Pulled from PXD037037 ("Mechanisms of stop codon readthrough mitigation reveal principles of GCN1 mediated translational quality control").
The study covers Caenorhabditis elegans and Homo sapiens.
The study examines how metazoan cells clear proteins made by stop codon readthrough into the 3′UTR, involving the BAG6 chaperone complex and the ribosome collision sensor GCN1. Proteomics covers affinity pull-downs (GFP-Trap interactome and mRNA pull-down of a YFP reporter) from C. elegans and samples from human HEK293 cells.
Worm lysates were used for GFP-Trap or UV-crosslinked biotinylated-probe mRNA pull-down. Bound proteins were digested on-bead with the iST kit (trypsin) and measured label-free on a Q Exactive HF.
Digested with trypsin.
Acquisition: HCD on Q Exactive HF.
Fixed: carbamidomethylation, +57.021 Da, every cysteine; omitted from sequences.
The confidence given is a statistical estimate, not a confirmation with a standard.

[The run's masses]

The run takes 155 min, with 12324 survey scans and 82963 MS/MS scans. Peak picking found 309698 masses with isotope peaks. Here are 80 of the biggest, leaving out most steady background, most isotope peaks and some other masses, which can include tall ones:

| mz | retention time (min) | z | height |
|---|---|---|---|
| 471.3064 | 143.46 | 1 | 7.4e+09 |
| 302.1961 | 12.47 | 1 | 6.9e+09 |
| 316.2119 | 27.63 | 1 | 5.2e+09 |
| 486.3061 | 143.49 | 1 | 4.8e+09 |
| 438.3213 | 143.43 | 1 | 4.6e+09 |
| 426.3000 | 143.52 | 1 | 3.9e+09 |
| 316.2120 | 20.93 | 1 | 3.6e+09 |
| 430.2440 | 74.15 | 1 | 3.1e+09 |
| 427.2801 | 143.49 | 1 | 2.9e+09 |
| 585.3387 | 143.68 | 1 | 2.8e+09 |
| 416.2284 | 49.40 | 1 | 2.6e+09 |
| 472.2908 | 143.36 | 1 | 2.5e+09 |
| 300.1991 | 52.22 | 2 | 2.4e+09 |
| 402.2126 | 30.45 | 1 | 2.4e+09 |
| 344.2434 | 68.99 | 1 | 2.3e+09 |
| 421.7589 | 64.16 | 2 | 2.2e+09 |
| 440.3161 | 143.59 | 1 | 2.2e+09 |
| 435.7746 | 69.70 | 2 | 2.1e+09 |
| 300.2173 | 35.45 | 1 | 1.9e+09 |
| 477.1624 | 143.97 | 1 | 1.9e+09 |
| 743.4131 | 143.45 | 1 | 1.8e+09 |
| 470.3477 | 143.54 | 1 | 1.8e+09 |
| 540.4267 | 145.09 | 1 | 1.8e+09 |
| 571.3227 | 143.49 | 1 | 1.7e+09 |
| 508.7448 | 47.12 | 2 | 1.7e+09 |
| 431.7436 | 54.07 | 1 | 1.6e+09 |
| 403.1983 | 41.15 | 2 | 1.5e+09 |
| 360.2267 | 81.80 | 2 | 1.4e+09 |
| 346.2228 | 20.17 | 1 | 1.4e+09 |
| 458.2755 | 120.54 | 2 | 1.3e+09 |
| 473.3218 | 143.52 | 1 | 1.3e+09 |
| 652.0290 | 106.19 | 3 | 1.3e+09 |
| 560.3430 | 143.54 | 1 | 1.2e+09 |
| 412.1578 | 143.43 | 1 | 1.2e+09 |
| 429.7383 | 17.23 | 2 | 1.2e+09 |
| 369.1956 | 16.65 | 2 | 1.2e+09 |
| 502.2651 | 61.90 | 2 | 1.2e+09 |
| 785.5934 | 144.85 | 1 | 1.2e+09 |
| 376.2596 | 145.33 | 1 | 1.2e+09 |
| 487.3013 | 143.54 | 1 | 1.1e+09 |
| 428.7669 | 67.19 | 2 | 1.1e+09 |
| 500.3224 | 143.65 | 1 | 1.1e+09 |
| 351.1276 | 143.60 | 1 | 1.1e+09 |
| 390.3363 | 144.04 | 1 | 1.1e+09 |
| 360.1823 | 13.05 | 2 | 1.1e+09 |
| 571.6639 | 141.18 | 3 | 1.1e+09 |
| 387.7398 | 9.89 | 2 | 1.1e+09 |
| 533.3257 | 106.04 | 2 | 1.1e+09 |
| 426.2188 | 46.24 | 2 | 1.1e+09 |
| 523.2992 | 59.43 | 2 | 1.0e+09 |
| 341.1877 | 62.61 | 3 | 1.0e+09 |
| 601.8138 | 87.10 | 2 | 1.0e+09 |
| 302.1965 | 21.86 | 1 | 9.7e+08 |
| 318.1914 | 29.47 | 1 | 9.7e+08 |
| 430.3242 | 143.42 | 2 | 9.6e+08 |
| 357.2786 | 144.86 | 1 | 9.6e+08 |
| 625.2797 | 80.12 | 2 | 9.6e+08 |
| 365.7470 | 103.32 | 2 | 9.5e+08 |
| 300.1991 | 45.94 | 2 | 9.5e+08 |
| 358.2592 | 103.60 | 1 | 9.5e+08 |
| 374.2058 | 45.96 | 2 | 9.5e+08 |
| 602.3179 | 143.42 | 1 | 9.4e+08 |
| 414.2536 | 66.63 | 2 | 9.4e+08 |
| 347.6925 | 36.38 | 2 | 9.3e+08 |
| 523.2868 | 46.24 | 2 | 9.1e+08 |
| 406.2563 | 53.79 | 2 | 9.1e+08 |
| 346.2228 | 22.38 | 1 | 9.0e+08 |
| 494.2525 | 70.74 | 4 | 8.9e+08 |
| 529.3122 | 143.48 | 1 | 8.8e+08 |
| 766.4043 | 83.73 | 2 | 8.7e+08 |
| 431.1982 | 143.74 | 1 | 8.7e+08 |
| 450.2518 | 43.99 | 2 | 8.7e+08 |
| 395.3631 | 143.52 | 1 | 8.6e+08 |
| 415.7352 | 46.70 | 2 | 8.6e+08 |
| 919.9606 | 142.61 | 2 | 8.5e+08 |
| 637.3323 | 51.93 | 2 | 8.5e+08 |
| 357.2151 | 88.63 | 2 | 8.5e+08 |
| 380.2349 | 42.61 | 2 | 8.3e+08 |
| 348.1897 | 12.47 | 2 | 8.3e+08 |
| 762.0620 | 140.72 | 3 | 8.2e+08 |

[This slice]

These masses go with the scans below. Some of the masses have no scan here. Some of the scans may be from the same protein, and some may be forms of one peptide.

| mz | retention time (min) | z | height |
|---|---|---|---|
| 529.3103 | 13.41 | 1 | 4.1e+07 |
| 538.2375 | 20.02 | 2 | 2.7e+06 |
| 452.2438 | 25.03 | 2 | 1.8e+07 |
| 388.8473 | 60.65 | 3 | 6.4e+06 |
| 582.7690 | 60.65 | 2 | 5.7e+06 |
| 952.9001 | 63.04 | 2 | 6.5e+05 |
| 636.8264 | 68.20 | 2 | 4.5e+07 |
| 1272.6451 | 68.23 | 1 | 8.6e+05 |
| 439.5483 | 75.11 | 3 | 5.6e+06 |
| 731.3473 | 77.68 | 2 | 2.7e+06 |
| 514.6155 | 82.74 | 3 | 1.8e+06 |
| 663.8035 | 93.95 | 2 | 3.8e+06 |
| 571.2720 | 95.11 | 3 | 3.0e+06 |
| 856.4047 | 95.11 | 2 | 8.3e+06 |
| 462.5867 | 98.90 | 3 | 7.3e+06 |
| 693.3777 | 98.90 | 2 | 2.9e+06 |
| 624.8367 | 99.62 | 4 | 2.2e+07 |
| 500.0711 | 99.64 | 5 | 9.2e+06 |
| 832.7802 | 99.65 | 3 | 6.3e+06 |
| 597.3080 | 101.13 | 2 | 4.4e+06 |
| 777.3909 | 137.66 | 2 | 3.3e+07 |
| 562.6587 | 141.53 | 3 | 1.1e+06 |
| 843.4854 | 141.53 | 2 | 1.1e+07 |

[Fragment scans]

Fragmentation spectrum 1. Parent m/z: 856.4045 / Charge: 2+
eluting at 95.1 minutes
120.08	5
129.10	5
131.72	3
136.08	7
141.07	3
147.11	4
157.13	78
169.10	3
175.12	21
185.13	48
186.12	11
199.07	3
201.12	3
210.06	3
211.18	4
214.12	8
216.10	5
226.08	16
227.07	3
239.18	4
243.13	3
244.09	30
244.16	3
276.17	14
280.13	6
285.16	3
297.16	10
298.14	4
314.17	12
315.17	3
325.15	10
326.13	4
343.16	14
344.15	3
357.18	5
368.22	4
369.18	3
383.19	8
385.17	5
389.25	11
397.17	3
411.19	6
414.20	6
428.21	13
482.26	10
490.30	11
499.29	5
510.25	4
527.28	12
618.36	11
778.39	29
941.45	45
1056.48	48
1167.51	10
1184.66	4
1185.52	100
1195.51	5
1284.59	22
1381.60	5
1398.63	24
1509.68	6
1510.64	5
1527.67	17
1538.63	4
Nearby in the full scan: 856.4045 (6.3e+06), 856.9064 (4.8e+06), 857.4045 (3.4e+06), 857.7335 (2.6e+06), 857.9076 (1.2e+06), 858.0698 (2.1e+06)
Peak assignments: y1 +R = 175.12, y2 +T = 276.17, y3 +L = 389.25, y4 +T = 490.30, y5 +Q = 618.36, y6 +C = 778.39, y7 +Y = 941.45, y8 +D = 1056.48, y9 +E = 1185.52, y10 +V = 1284.59, y11 +N = 1398.63, y12 +E = 1527.67, b2 +AI = 185.13, b3 +E = 314.17, b4 +N = 428.21, b5 +V = 527.28, y9-H2O = 1167.51, y11-NH3 = 1381.60, y12-NH3 = 1510.64, b4-NH3 = 411.19, b5-NH3 = 510.25, a2 = 157.13, a5 = 499.29, int. NV-CO = 186.12, int. NV = 214.12, int. EN-CO = 216.10, int. EN-H2O = 226.08, int. IE = 243.13, int. EN = 244.09, int. ENV-H2O = 325.15, int. VED-H2O = 326.13, int. ENV = 343.16, int. VED = 344.15, int. IEN = 357.18, Y immonium = 136.08
Leading candidate: AIENVEDYCQTLTR
ID confidence: very strong, 99%
Source protein: Disks large homolog 1 (dlg-1, G5ECY0)

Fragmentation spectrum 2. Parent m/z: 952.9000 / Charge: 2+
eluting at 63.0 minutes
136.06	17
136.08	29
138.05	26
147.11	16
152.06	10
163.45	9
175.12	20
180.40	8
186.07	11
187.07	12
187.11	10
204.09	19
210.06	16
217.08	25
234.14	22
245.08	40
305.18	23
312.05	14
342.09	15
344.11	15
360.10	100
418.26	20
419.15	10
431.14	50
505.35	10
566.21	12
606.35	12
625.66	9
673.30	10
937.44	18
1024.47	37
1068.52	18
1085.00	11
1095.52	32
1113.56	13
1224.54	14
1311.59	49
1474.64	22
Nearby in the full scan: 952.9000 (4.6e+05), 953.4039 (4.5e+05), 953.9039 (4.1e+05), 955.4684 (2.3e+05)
Peak assignments: y1 +K = 147.11, y2 +S = 234.14, y3 +A = 305.18, y4 +I = 418.26, y6 +ST = 606.35, y9 +SED = 937.44, y10 +S = 1024.47, y11 +A = 1095.52, y13 +SE = 1311.59, y14 +Y = 1474.64, b2 +DE = 245.08, b3 +D = 360.10, b4 +A = 431.14, b3-H2O = 342.09, a2 = 217.08, int. DA = 187.07, Y immonium = 136.08
Leading candidate: DEDAYSEASSEDSTIASK
ID confidence: very strong, 99%
Source protein: DUF3402 domain-containing protein (farl-11, A0A1D3PCL0)

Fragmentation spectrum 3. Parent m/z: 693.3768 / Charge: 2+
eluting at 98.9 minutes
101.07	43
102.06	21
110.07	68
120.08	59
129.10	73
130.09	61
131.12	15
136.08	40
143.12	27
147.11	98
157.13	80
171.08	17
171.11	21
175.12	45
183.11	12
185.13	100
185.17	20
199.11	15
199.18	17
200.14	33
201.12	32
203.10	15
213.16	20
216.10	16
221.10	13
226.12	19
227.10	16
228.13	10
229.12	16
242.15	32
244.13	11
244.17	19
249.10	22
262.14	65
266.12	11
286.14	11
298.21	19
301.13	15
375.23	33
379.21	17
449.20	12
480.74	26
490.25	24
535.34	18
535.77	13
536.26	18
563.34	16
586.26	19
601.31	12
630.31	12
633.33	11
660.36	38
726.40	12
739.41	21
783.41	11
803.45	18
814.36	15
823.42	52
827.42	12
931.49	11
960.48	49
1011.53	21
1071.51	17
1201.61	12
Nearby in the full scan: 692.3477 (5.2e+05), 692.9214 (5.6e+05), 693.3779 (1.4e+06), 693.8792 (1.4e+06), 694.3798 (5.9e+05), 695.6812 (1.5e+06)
Peak assignments: y1 +K = 147.11, y2 +D = 262.14, y3 +L = 375.23, y4 +D = 490.25, y6 +GI = 660.36, y7 +Y = 823.42, y8 +H = 960.48, y8^2 = 480.74, y10^2 +LQ = 601.31, b2 +AL = 185.13, b3 +L = 298.21, b5 +QH = 563.34, b6 +Y = 726.40, b7 +G = 783.41, b9 +ID = 1011.53, y1-H2O = 129.10, y1-NH3 = 130.09, y2-H2O = 244.13, y9-NH3 = 1071.51, y9-H2O^2 = 535.77, y9-NH3^2 = 536.26, a2 = 157.13, int. GI-CO = 143.12, int. GI = 171.11, int. ID-CO = 201.12, int. ID = 229.12, int. LQ = 242.15, int. QH = 266.12, int. GID = 286.14, int. HY = 301.13, int. LQH = 379.21, Q immonium = 101.07, H immonium = 110.07, Y immonium = 136.08
Leading candidate: ALLQHYGIDLDK
ID confidence: very strong, 99%
Source protein: Uncharacterized protein B0310.1 (B0310.1, Q10937)

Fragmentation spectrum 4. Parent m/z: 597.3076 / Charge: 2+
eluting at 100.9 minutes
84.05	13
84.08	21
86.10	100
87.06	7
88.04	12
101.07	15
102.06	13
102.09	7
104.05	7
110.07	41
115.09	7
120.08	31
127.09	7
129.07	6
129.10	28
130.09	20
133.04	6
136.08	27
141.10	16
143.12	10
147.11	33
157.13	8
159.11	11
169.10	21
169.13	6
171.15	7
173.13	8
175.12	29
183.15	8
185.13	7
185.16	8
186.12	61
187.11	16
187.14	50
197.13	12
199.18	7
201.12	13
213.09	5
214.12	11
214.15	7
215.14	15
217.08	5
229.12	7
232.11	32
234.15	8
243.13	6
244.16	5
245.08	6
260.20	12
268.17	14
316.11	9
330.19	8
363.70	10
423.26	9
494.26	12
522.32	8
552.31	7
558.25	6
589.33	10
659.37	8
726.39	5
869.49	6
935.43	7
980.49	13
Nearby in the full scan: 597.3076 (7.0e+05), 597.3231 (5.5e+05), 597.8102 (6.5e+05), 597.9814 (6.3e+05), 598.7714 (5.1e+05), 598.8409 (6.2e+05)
Peak assignments: y1 +K = 147.11, y2 +L = 260.20, y3 +Y = 423.26, y4 +E = 552.31, y8 = 980.49, b2 +NV = 214.12, y1-H2O = 129.10, y1-NH3 = 130.09, a1 = 87.06, a2 = 186.12, int. DEA = 316.11, E-H2O immonium = 84.05, K-NH3 immonium = 84.08, L/I immonium = 86.10, D immonium = 88.04, E immonium = 102.06, Y immonium = 136.08
Leading candidate: NVDEAIEYLK
ID confidence: very strong, 99%
Source protein: Dehydrogenase/reductase SDR family member 4 (dhrs-4, G5EGA6)

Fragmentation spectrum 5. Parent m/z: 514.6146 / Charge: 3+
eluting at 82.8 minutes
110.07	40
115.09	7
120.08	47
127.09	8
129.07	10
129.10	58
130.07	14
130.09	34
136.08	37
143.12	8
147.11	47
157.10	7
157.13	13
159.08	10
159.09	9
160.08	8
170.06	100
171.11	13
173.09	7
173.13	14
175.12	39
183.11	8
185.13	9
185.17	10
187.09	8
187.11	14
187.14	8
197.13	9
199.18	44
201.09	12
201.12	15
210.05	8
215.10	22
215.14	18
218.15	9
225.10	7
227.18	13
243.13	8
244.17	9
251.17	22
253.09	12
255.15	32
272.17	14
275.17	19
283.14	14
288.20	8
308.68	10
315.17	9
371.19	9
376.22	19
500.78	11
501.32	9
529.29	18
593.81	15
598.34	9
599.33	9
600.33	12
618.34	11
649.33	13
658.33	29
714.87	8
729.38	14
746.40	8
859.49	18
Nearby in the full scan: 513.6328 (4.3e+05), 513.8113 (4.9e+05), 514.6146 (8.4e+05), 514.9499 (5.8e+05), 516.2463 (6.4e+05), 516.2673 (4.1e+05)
Peak assignments: y1 +R = 175.12, y2 +L = 288.20, y4 +GR = 501.32, y4^2 = 251.17, y5^2 +D = 308.68, y9^2 = 500.78, y10^2 +G = 529.29, y11^2 +E = 593.81, y12^2 +E = 658.33, y13^2 +I = 714.87, b2 +II = 227.18, y5-H2O = 598.34, y5-NH3 = 599.33, y12-H2O^2 = 649.33, a2 = 199.18
Leading candidate: IIEEGAAELDGRLR
ID confidence: very strong, 99%
Source protein: Disks large homolog 1 (dlg-1, G5ECY0)

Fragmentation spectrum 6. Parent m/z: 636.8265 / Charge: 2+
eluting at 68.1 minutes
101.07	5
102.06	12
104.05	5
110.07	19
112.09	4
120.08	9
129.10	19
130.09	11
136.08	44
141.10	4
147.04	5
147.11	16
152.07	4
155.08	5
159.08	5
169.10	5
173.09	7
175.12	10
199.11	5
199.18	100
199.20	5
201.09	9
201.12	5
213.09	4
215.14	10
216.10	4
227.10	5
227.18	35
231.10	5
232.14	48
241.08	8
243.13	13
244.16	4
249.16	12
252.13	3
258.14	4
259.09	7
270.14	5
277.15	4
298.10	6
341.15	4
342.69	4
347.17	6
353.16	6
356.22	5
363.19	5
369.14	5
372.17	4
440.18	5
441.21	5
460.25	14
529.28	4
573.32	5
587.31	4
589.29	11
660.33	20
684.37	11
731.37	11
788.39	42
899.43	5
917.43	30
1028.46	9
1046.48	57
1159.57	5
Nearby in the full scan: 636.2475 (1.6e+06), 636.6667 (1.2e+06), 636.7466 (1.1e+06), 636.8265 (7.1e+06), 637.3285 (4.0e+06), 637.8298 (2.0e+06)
Against scan 5, the neutral mass is about 269.18 Da lighter. Shared peaks include scan 5's b2 and y1. Moved by the same mass: scan 5's y4 to 232.14 (y2 here).
Peak assignments: y1 +R = 175.12, y2 +G = 232.14, y3 +D = 347.17, y4 +L = 460.25, y5 +E = 589.29, y6 +A = 660.33, y7 +A = 731.37, y8 +G = 788.39, y9 +E = 917.43, y10 +E = 1046.48, y11 +I = 1159.57, b2 +II = 227.18, b3 +E = 356.22, y9-H2O = 899.43, y10-H2O = 1028.46, a2 = 199.18, int. AE-CO = 173.09, int. AE = 201.09, int. IE-CO = 215.14, int. EE-CO = 231.10, int. EE-H2O = 241.08, int. IE = 243.13, int. EE = 259.09, E immonium = 102.06, R-NH3 immonium = 112.09
Leading candidate: IIEEGAAELDGR
ID confidence: very strong, 99%
Source protein: Disks large homolog 1 (dlg-1, G5ECY0)

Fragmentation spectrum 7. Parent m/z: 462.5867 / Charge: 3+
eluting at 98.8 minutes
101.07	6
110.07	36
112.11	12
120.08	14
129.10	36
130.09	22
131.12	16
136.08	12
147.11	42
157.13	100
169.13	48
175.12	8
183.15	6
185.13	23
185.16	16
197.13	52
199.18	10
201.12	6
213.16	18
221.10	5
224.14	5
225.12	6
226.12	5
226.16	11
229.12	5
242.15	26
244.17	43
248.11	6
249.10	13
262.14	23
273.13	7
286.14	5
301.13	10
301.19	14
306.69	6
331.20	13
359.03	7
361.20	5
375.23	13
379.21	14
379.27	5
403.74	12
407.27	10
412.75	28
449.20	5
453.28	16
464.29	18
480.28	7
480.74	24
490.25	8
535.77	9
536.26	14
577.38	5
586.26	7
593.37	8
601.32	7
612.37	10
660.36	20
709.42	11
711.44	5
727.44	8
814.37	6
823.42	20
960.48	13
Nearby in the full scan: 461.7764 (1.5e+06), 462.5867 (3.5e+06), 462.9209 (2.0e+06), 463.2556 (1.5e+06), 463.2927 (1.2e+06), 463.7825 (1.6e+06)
The same neutral mass as scan 3, at another charge and at about the same time. Recurring here: scan 3's y2, y3, y4, y6, y7, y8, y8^2 and y10^2.
Peak assignments: y1 +K = 147.11, y2 +D = 262.14, y3 +L = 375.23, y4 +D = 490.25, y6 +GI = 660.36, y7 +Y = 823.42, y8 +H = 960.48, y8^2 = 480.74, y10^2 +LQ = 601.32, b2 +AL = 185.13, y1-H2O = 129.10, y1-NH3 = 130.09, y9-H2O^2 = 535.77, y9-NH3^2 = 536.26, a2 = 157.13, int. GID = 286.14, int. LQH = 379.21, int. YGID = 449.20, Q immonium = 101.07, H immonium = 110.07, Y immonium = 136.08
Leading candidate: ALLQHYGIDLDK
ID confidence: very strong, 99%
Source protein: Uncharacterized protein B0310.1 (B0310.1, Q10937)

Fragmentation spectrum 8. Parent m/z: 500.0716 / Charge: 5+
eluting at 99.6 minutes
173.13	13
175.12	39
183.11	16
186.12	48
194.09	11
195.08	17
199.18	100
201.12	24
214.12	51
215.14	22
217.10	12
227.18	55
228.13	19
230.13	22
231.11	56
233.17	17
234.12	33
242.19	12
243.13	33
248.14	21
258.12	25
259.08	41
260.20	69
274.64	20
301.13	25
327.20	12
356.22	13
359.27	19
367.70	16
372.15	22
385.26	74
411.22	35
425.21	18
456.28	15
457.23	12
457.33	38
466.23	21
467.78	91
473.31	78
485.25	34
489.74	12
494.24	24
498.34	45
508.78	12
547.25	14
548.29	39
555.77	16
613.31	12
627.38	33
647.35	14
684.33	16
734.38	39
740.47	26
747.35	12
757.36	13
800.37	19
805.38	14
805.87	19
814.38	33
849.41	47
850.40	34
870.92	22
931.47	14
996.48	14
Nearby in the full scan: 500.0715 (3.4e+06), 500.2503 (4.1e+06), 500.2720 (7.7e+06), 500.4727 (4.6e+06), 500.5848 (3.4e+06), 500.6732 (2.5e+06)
Peak assignments: y2 +LK = 260.20, y3 +V = 359.27, y4 +N = 473.31, b2 +IL = 227.18, b3 +E = 356.22, b8 = 931.47, b8^2 = 466.23, y2-H2O = 242.19, y4-NH3 = 456.28, b8-H2O^2 = 457.23, a2 = 199.18, int. NVL = 327.20
Leading candidate: ILEVDHHSLINTTHENAVNVLK
ID confidence: strong, 90%
Source protein: Disks large homolog 1 (dlg-1, G5ECY0)
Further peaks fit a co-eluting peptide: QFINFDSVHYTK (3+), giving y3 = 411.22, y4 = 548.29, y5 = 647.35, y6 = 734.38, y7 = 849.41, y8 = 996.48

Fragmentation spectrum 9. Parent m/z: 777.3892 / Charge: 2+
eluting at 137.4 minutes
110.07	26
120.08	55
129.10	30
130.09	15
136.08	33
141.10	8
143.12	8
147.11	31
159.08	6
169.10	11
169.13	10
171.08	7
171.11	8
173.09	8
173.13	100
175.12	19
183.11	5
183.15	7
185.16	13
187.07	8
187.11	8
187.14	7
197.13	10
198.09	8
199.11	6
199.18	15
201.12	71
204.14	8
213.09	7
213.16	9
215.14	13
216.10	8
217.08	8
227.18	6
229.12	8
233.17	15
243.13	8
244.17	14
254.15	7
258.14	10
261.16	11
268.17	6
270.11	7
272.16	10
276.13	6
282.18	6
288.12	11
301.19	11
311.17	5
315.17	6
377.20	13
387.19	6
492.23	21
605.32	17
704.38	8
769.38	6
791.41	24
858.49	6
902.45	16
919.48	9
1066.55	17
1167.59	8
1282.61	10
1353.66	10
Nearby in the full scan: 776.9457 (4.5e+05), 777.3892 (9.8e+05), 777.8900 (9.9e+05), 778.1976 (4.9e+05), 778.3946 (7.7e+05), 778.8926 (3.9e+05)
Peak assignments: no ion series assigned
Leading candidate: none found

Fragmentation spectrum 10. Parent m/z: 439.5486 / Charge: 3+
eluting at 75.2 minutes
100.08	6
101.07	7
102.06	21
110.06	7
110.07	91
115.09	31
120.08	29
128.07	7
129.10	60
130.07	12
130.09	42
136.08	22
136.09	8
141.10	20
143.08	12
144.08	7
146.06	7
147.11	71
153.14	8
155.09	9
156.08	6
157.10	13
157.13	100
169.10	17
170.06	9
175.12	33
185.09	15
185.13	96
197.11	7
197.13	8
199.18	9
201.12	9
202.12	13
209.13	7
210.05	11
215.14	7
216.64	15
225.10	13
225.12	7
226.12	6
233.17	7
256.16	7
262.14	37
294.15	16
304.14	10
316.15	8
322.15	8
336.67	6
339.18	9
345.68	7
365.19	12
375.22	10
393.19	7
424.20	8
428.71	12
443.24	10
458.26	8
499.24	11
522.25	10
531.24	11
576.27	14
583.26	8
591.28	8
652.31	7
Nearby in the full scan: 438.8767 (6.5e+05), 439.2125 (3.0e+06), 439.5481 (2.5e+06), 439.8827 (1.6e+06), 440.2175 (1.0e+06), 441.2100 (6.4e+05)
Peak assignments: no ion series assigned
Leading candidate: none found

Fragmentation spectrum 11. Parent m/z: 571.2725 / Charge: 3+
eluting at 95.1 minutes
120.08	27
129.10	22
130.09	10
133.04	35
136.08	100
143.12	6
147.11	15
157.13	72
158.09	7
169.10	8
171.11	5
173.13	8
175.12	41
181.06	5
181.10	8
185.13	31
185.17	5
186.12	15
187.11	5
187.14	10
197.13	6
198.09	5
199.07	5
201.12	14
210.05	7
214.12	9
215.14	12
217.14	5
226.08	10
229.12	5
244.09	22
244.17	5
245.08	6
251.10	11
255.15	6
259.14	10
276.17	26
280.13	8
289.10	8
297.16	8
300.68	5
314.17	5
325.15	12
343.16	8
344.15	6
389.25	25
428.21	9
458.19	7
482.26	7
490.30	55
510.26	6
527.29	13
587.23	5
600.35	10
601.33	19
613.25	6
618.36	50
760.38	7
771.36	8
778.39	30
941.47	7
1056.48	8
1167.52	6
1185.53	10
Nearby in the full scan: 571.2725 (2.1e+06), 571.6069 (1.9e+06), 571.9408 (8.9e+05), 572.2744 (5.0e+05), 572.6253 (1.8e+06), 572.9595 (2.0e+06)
The same neutral mass as scan 1, at another charge and at about the same time. Recurring here: scan 1's y1, y2, y3, y4, y5, y6, y8 and y9.
Peak assignments: y1 +R = 175.12, y2 +T = 276.17, y3 +L = 389.25, y4 +T = 490.30, y5 +Q = 618.36, y6 +C = 778.39, y8 +DY = 1056.48, y9 +E = 1185.53, b2 +AI = 185.13, b3 +E = 314.17, b4 +N = 428.21, b5 +V = 527.29, b7 +ED = 771.36, y1-NH3 = 158.09, y2-NH3 = 259.14, y3-H2O^2 = 186.12, y5-H2O = 600.35, y5-NH3 = 601.33, y5-H2O^2 = 300.68, y6-H2O = 760.38, y9-H2O = 1167.52, b5-NH3 = 510.26, a2 = 157.13, int. TL-CO = 187.14, int. TL-H2O = 197.13, int. VE-CO = 201.12, int. NV = 214.12, int. TL = 215.14, int. EN-H2O = 226.08, int. VE = 229.12, int. EN = 244.09, int. ED = 245.08, int. CQ = 289.10, int. ENV-H2O = 325.15, int. ENV = 343.16, int. VED = 344.15, int. NVED = 458.19, C(cam) immonium = 133.04, Y immonium = 136.08
Leading candidate: AIENVEDYCQTLTR
ID confidence: very strong, 99%
Source protein: Disks large homolog 1 (dlg-1, G5ECY0)

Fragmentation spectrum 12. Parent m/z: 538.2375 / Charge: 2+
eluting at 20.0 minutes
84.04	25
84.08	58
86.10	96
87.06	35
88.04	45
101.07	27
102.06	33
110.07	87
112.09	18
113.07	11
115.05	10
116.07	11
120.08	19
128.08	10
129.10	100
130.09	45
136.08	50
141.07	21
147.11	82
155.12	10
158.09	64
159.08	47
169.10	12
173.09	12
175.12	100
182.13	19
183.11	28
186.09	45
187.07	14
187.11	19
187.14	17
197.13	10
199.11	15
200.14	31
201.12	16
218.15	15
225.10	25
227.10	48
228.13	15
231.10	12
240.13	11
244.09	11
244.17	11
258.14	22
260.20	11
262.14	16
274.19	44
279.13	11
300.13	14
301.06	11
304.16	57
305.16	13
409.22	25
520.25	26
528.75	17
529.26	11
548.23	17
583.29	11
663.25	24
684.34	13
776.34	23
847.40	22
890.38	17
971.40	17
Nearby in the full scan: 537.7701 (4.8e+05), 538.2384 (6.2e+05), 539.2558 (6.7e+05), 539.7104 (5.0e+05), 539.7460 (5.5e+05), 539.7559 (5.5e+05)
Peak assignments: y1 +R = 175.12, y2 +E = 304.16, y4 +ED = 548.23, y5 +D = 663.25, y6 +L = 776.34, y7 +N = 890.38, b2 +NA = 186.09, b3 +N = 300.13, a1 = 87.06, a2 = 158.09, E-H2O immonium = 84.04, L/I immonium = 86.10, D immonium = 88.04, E immonium = 102.06, R-NH3 immonium = 112.09
Leading candidate: NANLDEDER
ID confidence: very strong, 99%
Source protein: Palmitoyltransferase (dhhc-3, Q95X59)

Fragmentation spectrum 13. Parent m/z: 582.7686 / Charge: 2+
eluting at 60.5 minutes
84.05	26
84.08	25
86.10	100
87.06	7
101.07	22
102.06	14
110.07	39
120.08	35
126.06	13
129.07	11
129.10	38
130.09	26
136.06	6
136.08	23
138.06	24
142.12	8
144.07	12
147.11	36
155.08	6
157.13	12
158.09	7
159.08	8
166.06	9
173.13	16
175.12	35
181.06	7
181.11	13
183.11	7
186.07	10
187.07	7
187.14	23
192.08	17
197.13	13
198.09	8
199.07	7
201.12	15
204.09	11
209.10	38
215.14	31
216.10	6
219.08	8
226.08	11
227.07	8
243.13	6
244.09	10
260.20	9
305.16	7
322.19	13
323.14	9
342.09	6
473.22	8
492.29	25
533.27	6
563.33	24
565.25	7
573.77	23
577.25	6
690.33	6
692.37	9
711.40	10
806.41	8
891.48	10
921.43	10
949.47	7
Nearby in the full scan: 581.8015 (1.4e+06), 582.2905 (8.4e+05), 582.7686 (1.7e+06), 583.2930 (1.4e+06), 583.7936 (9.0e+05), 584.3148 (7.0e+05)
Peak assignments: y1 +R = 175.12, y2 +F = 322.19, y4 +GI = 492.29, y5 +A = 563.33, y6 +E = 692.37, y7 +N = 806.41, y8 +D = 921.43, b2 +QD = 244.09, y1-NH3 = 158.09, y2-NH3 = 305.16, b2-H2O = 226.08, b2-NH3 = 227.07, b3-NH3 = 342.09, a1 = 101.07, a2 = 216.10, p-H2O^2 = 573.77, E-H2O immonium = 84.05, L/I immonium = 86.10, N immonium = 87.06, E immonium = 102.06, F immonium = 120.08
Leading candidate: QDDNEAGIFR
ID confidence: very strong, 99%
Source protein: Uncharacterized protein B0310.1 (B0310.1, Q10937)

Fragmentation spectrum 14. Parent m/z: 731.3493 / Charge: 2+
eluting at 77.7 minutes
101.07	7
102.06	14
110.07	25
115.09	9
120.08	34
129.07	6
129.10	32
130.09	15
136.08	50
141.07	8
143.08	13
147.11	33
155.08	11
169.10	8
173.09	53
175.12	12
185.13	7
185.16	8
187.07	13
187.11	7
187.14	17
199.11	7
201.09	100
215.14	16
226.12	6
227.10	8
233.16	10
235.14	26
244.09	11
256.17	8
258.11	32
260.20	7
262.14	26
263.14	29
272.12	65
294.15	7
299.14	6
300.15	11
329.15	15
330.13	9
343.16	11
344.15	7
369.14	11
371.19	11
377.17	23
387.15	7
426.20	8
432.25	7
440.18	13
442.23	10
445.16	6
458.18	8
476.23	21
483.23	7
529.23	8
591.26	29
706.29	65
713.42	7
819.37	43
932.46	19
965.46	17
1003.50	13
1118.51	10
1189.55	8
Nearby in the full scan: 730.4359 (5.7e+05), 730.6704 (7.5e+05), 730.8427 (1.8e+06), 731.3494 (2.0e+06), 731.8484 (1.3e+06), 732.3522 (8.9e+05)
Peak assignments: y1 +K = 147.11, y8 = 965.46, y8^2 = 483.23, b2 +VY = 263.14, b3 +Y = 426.20, y1-H2O = 129.10, y1-NH3 = 130.09, a2 = 235.14, Q immonium = 101.07, E immonium = 102.06, F immonium = 120.08, Y immonium = 136.08
Leading candidate: VYYAPTEEQFSK
ID confidence: strong, 90%
Source protein: H/ACA ribonucleoprotein complex non-core subunit NAF1 (CELE_F25H8.2, Q19788)

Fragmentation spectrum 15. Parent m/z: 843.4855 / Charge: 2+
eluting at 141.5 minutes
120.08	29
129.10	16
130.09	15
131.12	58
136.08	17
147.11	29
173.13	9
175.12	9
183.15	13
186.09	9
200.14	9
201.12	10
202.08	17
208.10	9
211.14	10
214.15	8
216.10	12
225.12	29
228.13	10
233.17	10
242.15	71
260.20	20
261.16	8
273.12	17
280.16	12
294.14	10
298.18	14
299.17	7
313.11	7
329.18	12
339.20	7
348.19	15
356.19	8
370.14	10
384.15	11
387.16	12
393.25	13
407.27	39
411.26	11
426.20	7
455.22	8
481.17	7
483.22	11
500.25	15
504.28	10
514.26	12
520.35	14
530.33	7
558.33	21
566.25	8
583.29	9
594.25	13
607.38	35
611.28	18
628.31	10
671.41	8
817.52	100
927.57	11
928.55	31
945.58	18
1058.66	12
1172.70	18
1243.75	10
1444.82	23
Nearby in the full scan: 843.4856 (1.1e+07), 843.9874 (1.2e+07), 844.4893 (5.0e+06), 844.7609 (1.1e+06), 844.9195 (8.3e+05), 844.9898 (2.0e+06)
Peak assignments: y1 +K = 147.11, y2 +I = 260.20, y3 +F = 407.27, y4 +I = 520.35, y5 +S = 607.38, y7 +PI = 817.52, y8 +Q = 945.58, y9 +I = 1058.66, y10 +N = 1172.70, y11 +A = 1243.75, y13 +SN = 1444.82, b2 +LQ = 242.15, b3 +S = 329.18, b5 +NA = 514.26, b6 +N = 628.31, y1-H2O = 129.10, y1-NH3 = 130.09, y8-H2O = 927.57, y8-NH3 = 928.55, b2-NH3 = 225.12, b4-NH3 = 426.20, b6-NH3 = 611.28, a2 = 214.15, int. IS-CO = 173.13, int. PI-CO = 183.15, int. NA = 186.09, int. NI-CO = 200.14, int. IS = 201.12, int. SN = 202.08, int. PI = 211.14, int. QS = 216.10, int. NI = 228.13, int. IF-CO = 233.17, int. IF = 261.16, int. SNA = 273.12, int. PIS-H2O = 280.16, int. PIS = 298.18, int. ANI = 299.17, int. IQP = 339.20, int. SIF = 348.19, int. NIQ = 356.19, int. SNAN = 387.16, int. PISI = 411.26, int. PISIF = 558.33, int. PISIFI = 671.41, F immonium = 120.08
Leading candidate: LQSNANIQPISIFIK
ID confidence: very strong, 99%
Source protein: Disks large homolog 1 (dlg-1, G5ECY0)

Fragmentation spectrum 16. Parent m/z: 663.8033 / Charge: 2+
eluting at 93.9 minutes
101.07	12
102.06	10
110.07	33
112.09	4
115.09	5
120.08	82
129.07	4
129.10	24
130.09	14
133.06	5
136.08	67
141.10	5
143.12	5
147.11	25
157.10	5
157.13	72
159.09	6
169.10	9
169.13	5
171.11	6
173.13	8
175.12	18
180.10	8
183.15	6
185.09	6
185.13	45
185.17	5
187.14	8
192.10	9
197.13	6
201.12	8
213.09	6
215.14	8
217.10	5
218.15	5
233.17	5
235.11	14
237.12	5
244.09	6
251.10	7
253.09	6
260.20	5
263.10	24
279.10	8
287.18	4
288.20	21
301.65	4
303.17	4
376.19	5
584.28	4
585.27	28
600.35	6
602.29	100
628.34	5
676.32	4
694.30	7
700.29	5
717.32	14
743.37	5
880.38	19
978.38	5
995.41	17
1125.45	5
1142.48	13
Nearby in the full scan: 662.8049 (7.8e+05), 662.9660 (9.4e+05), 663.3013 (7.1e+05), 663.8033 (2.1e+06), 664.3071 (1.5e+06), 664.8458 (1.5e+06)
Peak assignments: y1 +N = 133.06, y5 = 602.29, y5^2 = 301.65, y6 +D = 717.32, y7 +Y = 880.38, y8 +D = 995.41, y9 +F = 1142.48, b2 +AL = 185.13, y2-H2O = 244.09, y5-H2O = 584.28, y5-NH3 = 585.27, y6-NH3 = 700.29, y8-NH3 = 978.38, y9-NH3 = 1125.45, a2 = 157.13, int. PS-CO = 157.10, int. PS = 185.09, int. DP = 213.09, int. FD-CO = 235.11, int. DY-CO = 251.10, int. FD = 263.10, int. DY = 279.10, int. LFD = 376.19, E immonium = 102.06, R-NH3 immonium = 112.09, F immonium = 120.08, Y immonium = 136.08
Leading candidate: ALFDYDPSREN
ID confidence: very strong, 99%
Source protein: Disks large homolog 1 (dlg-1, G5ECY0)

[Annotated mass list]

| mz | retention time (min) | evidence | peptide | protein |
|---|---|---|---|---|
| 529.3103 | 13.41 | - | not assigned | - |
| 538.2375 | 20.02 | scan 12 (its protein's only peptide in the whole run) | NANLDEDER | dhhc-3 (rests on one peptide) |
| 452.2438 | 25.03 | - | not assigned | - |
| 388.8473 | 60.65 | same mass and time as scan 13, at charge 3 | QDDNEAGIFR | B0310.1 |
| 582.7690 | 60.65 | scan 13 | QDDNEAGIFR | B0310.1 |
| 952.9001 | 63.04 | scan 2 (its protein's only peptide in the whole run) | DEDAYSEASSEDSTIASK | farl-11 (rests on one peptide) |
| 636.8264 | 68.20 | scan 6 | IIEEGAAELDGR | dlg-1 |
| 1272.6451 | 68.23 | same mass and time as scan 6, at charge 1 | IIEEGAAELDGR | dlg-1 |
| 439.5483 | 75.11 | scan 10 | not assigned | - |
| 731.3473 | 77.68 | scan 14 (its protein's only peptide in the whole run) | VYYAPTEEQFSK | H/ACA ribonucleoprotein complex non-core subunit NAF1 (Q19788) (rests on one peptide) |
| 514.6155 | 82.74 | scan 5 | IIEEGAAELDGRLR | dlg-1 |
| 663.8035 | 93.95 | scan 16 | ALFDYDPSREN | dlg-1 |
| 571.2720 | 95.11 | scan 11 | AIENVEDYCQTLTR | dlg-1 |
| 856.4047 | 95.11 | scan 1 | AIENVEDYCQTLTR | dlg-1 |
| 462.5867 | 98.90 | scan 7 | ALLQHYGIDLDK | B0310.1 |
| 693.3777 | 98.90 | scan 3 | ALLQHYGIDLDK | B0310.1 |
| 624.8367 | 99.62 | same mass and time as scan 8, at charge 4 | ILEVDHHSLINTTHENAVNVLK | dlg-1 |
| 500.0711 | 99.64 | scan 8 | ILEVDHHSLINTTHENAVNVLK | dlg-1 |
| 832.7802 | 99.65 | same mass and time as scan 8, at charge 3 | ILEVDHHSLINTTHENAVNVLK | dlg-1 |
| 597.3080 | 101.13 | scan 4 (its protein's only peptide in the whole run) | NVDEAIEYLK | dhrs-4 (rests on one peptide) |
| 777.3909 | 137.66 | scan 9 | not assigned | - |
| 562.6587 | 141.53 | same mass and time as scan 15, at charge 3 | LQSNANIQPISIFIK | dlg-1 |
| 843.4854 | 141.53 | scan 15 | LQSNANIQPISIFIK | dlg-1 |

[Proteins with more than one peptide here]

- Scans 1, 5, 6, 8, 11, 15 and 16: 6 peptides of Disks large homolog 1 (dlg-1, G5ECY0). These scans cover residues 12-25, 395-408, 413-434, 626-636 and 872-886 of its 967 residues.
- Scans 3, 7 and 13: 2 peptides of Uncharacterized protein B0310.1 (B0310.1, Q10937). These scans cover residues 44-53 and 91-102 of its 292 residues.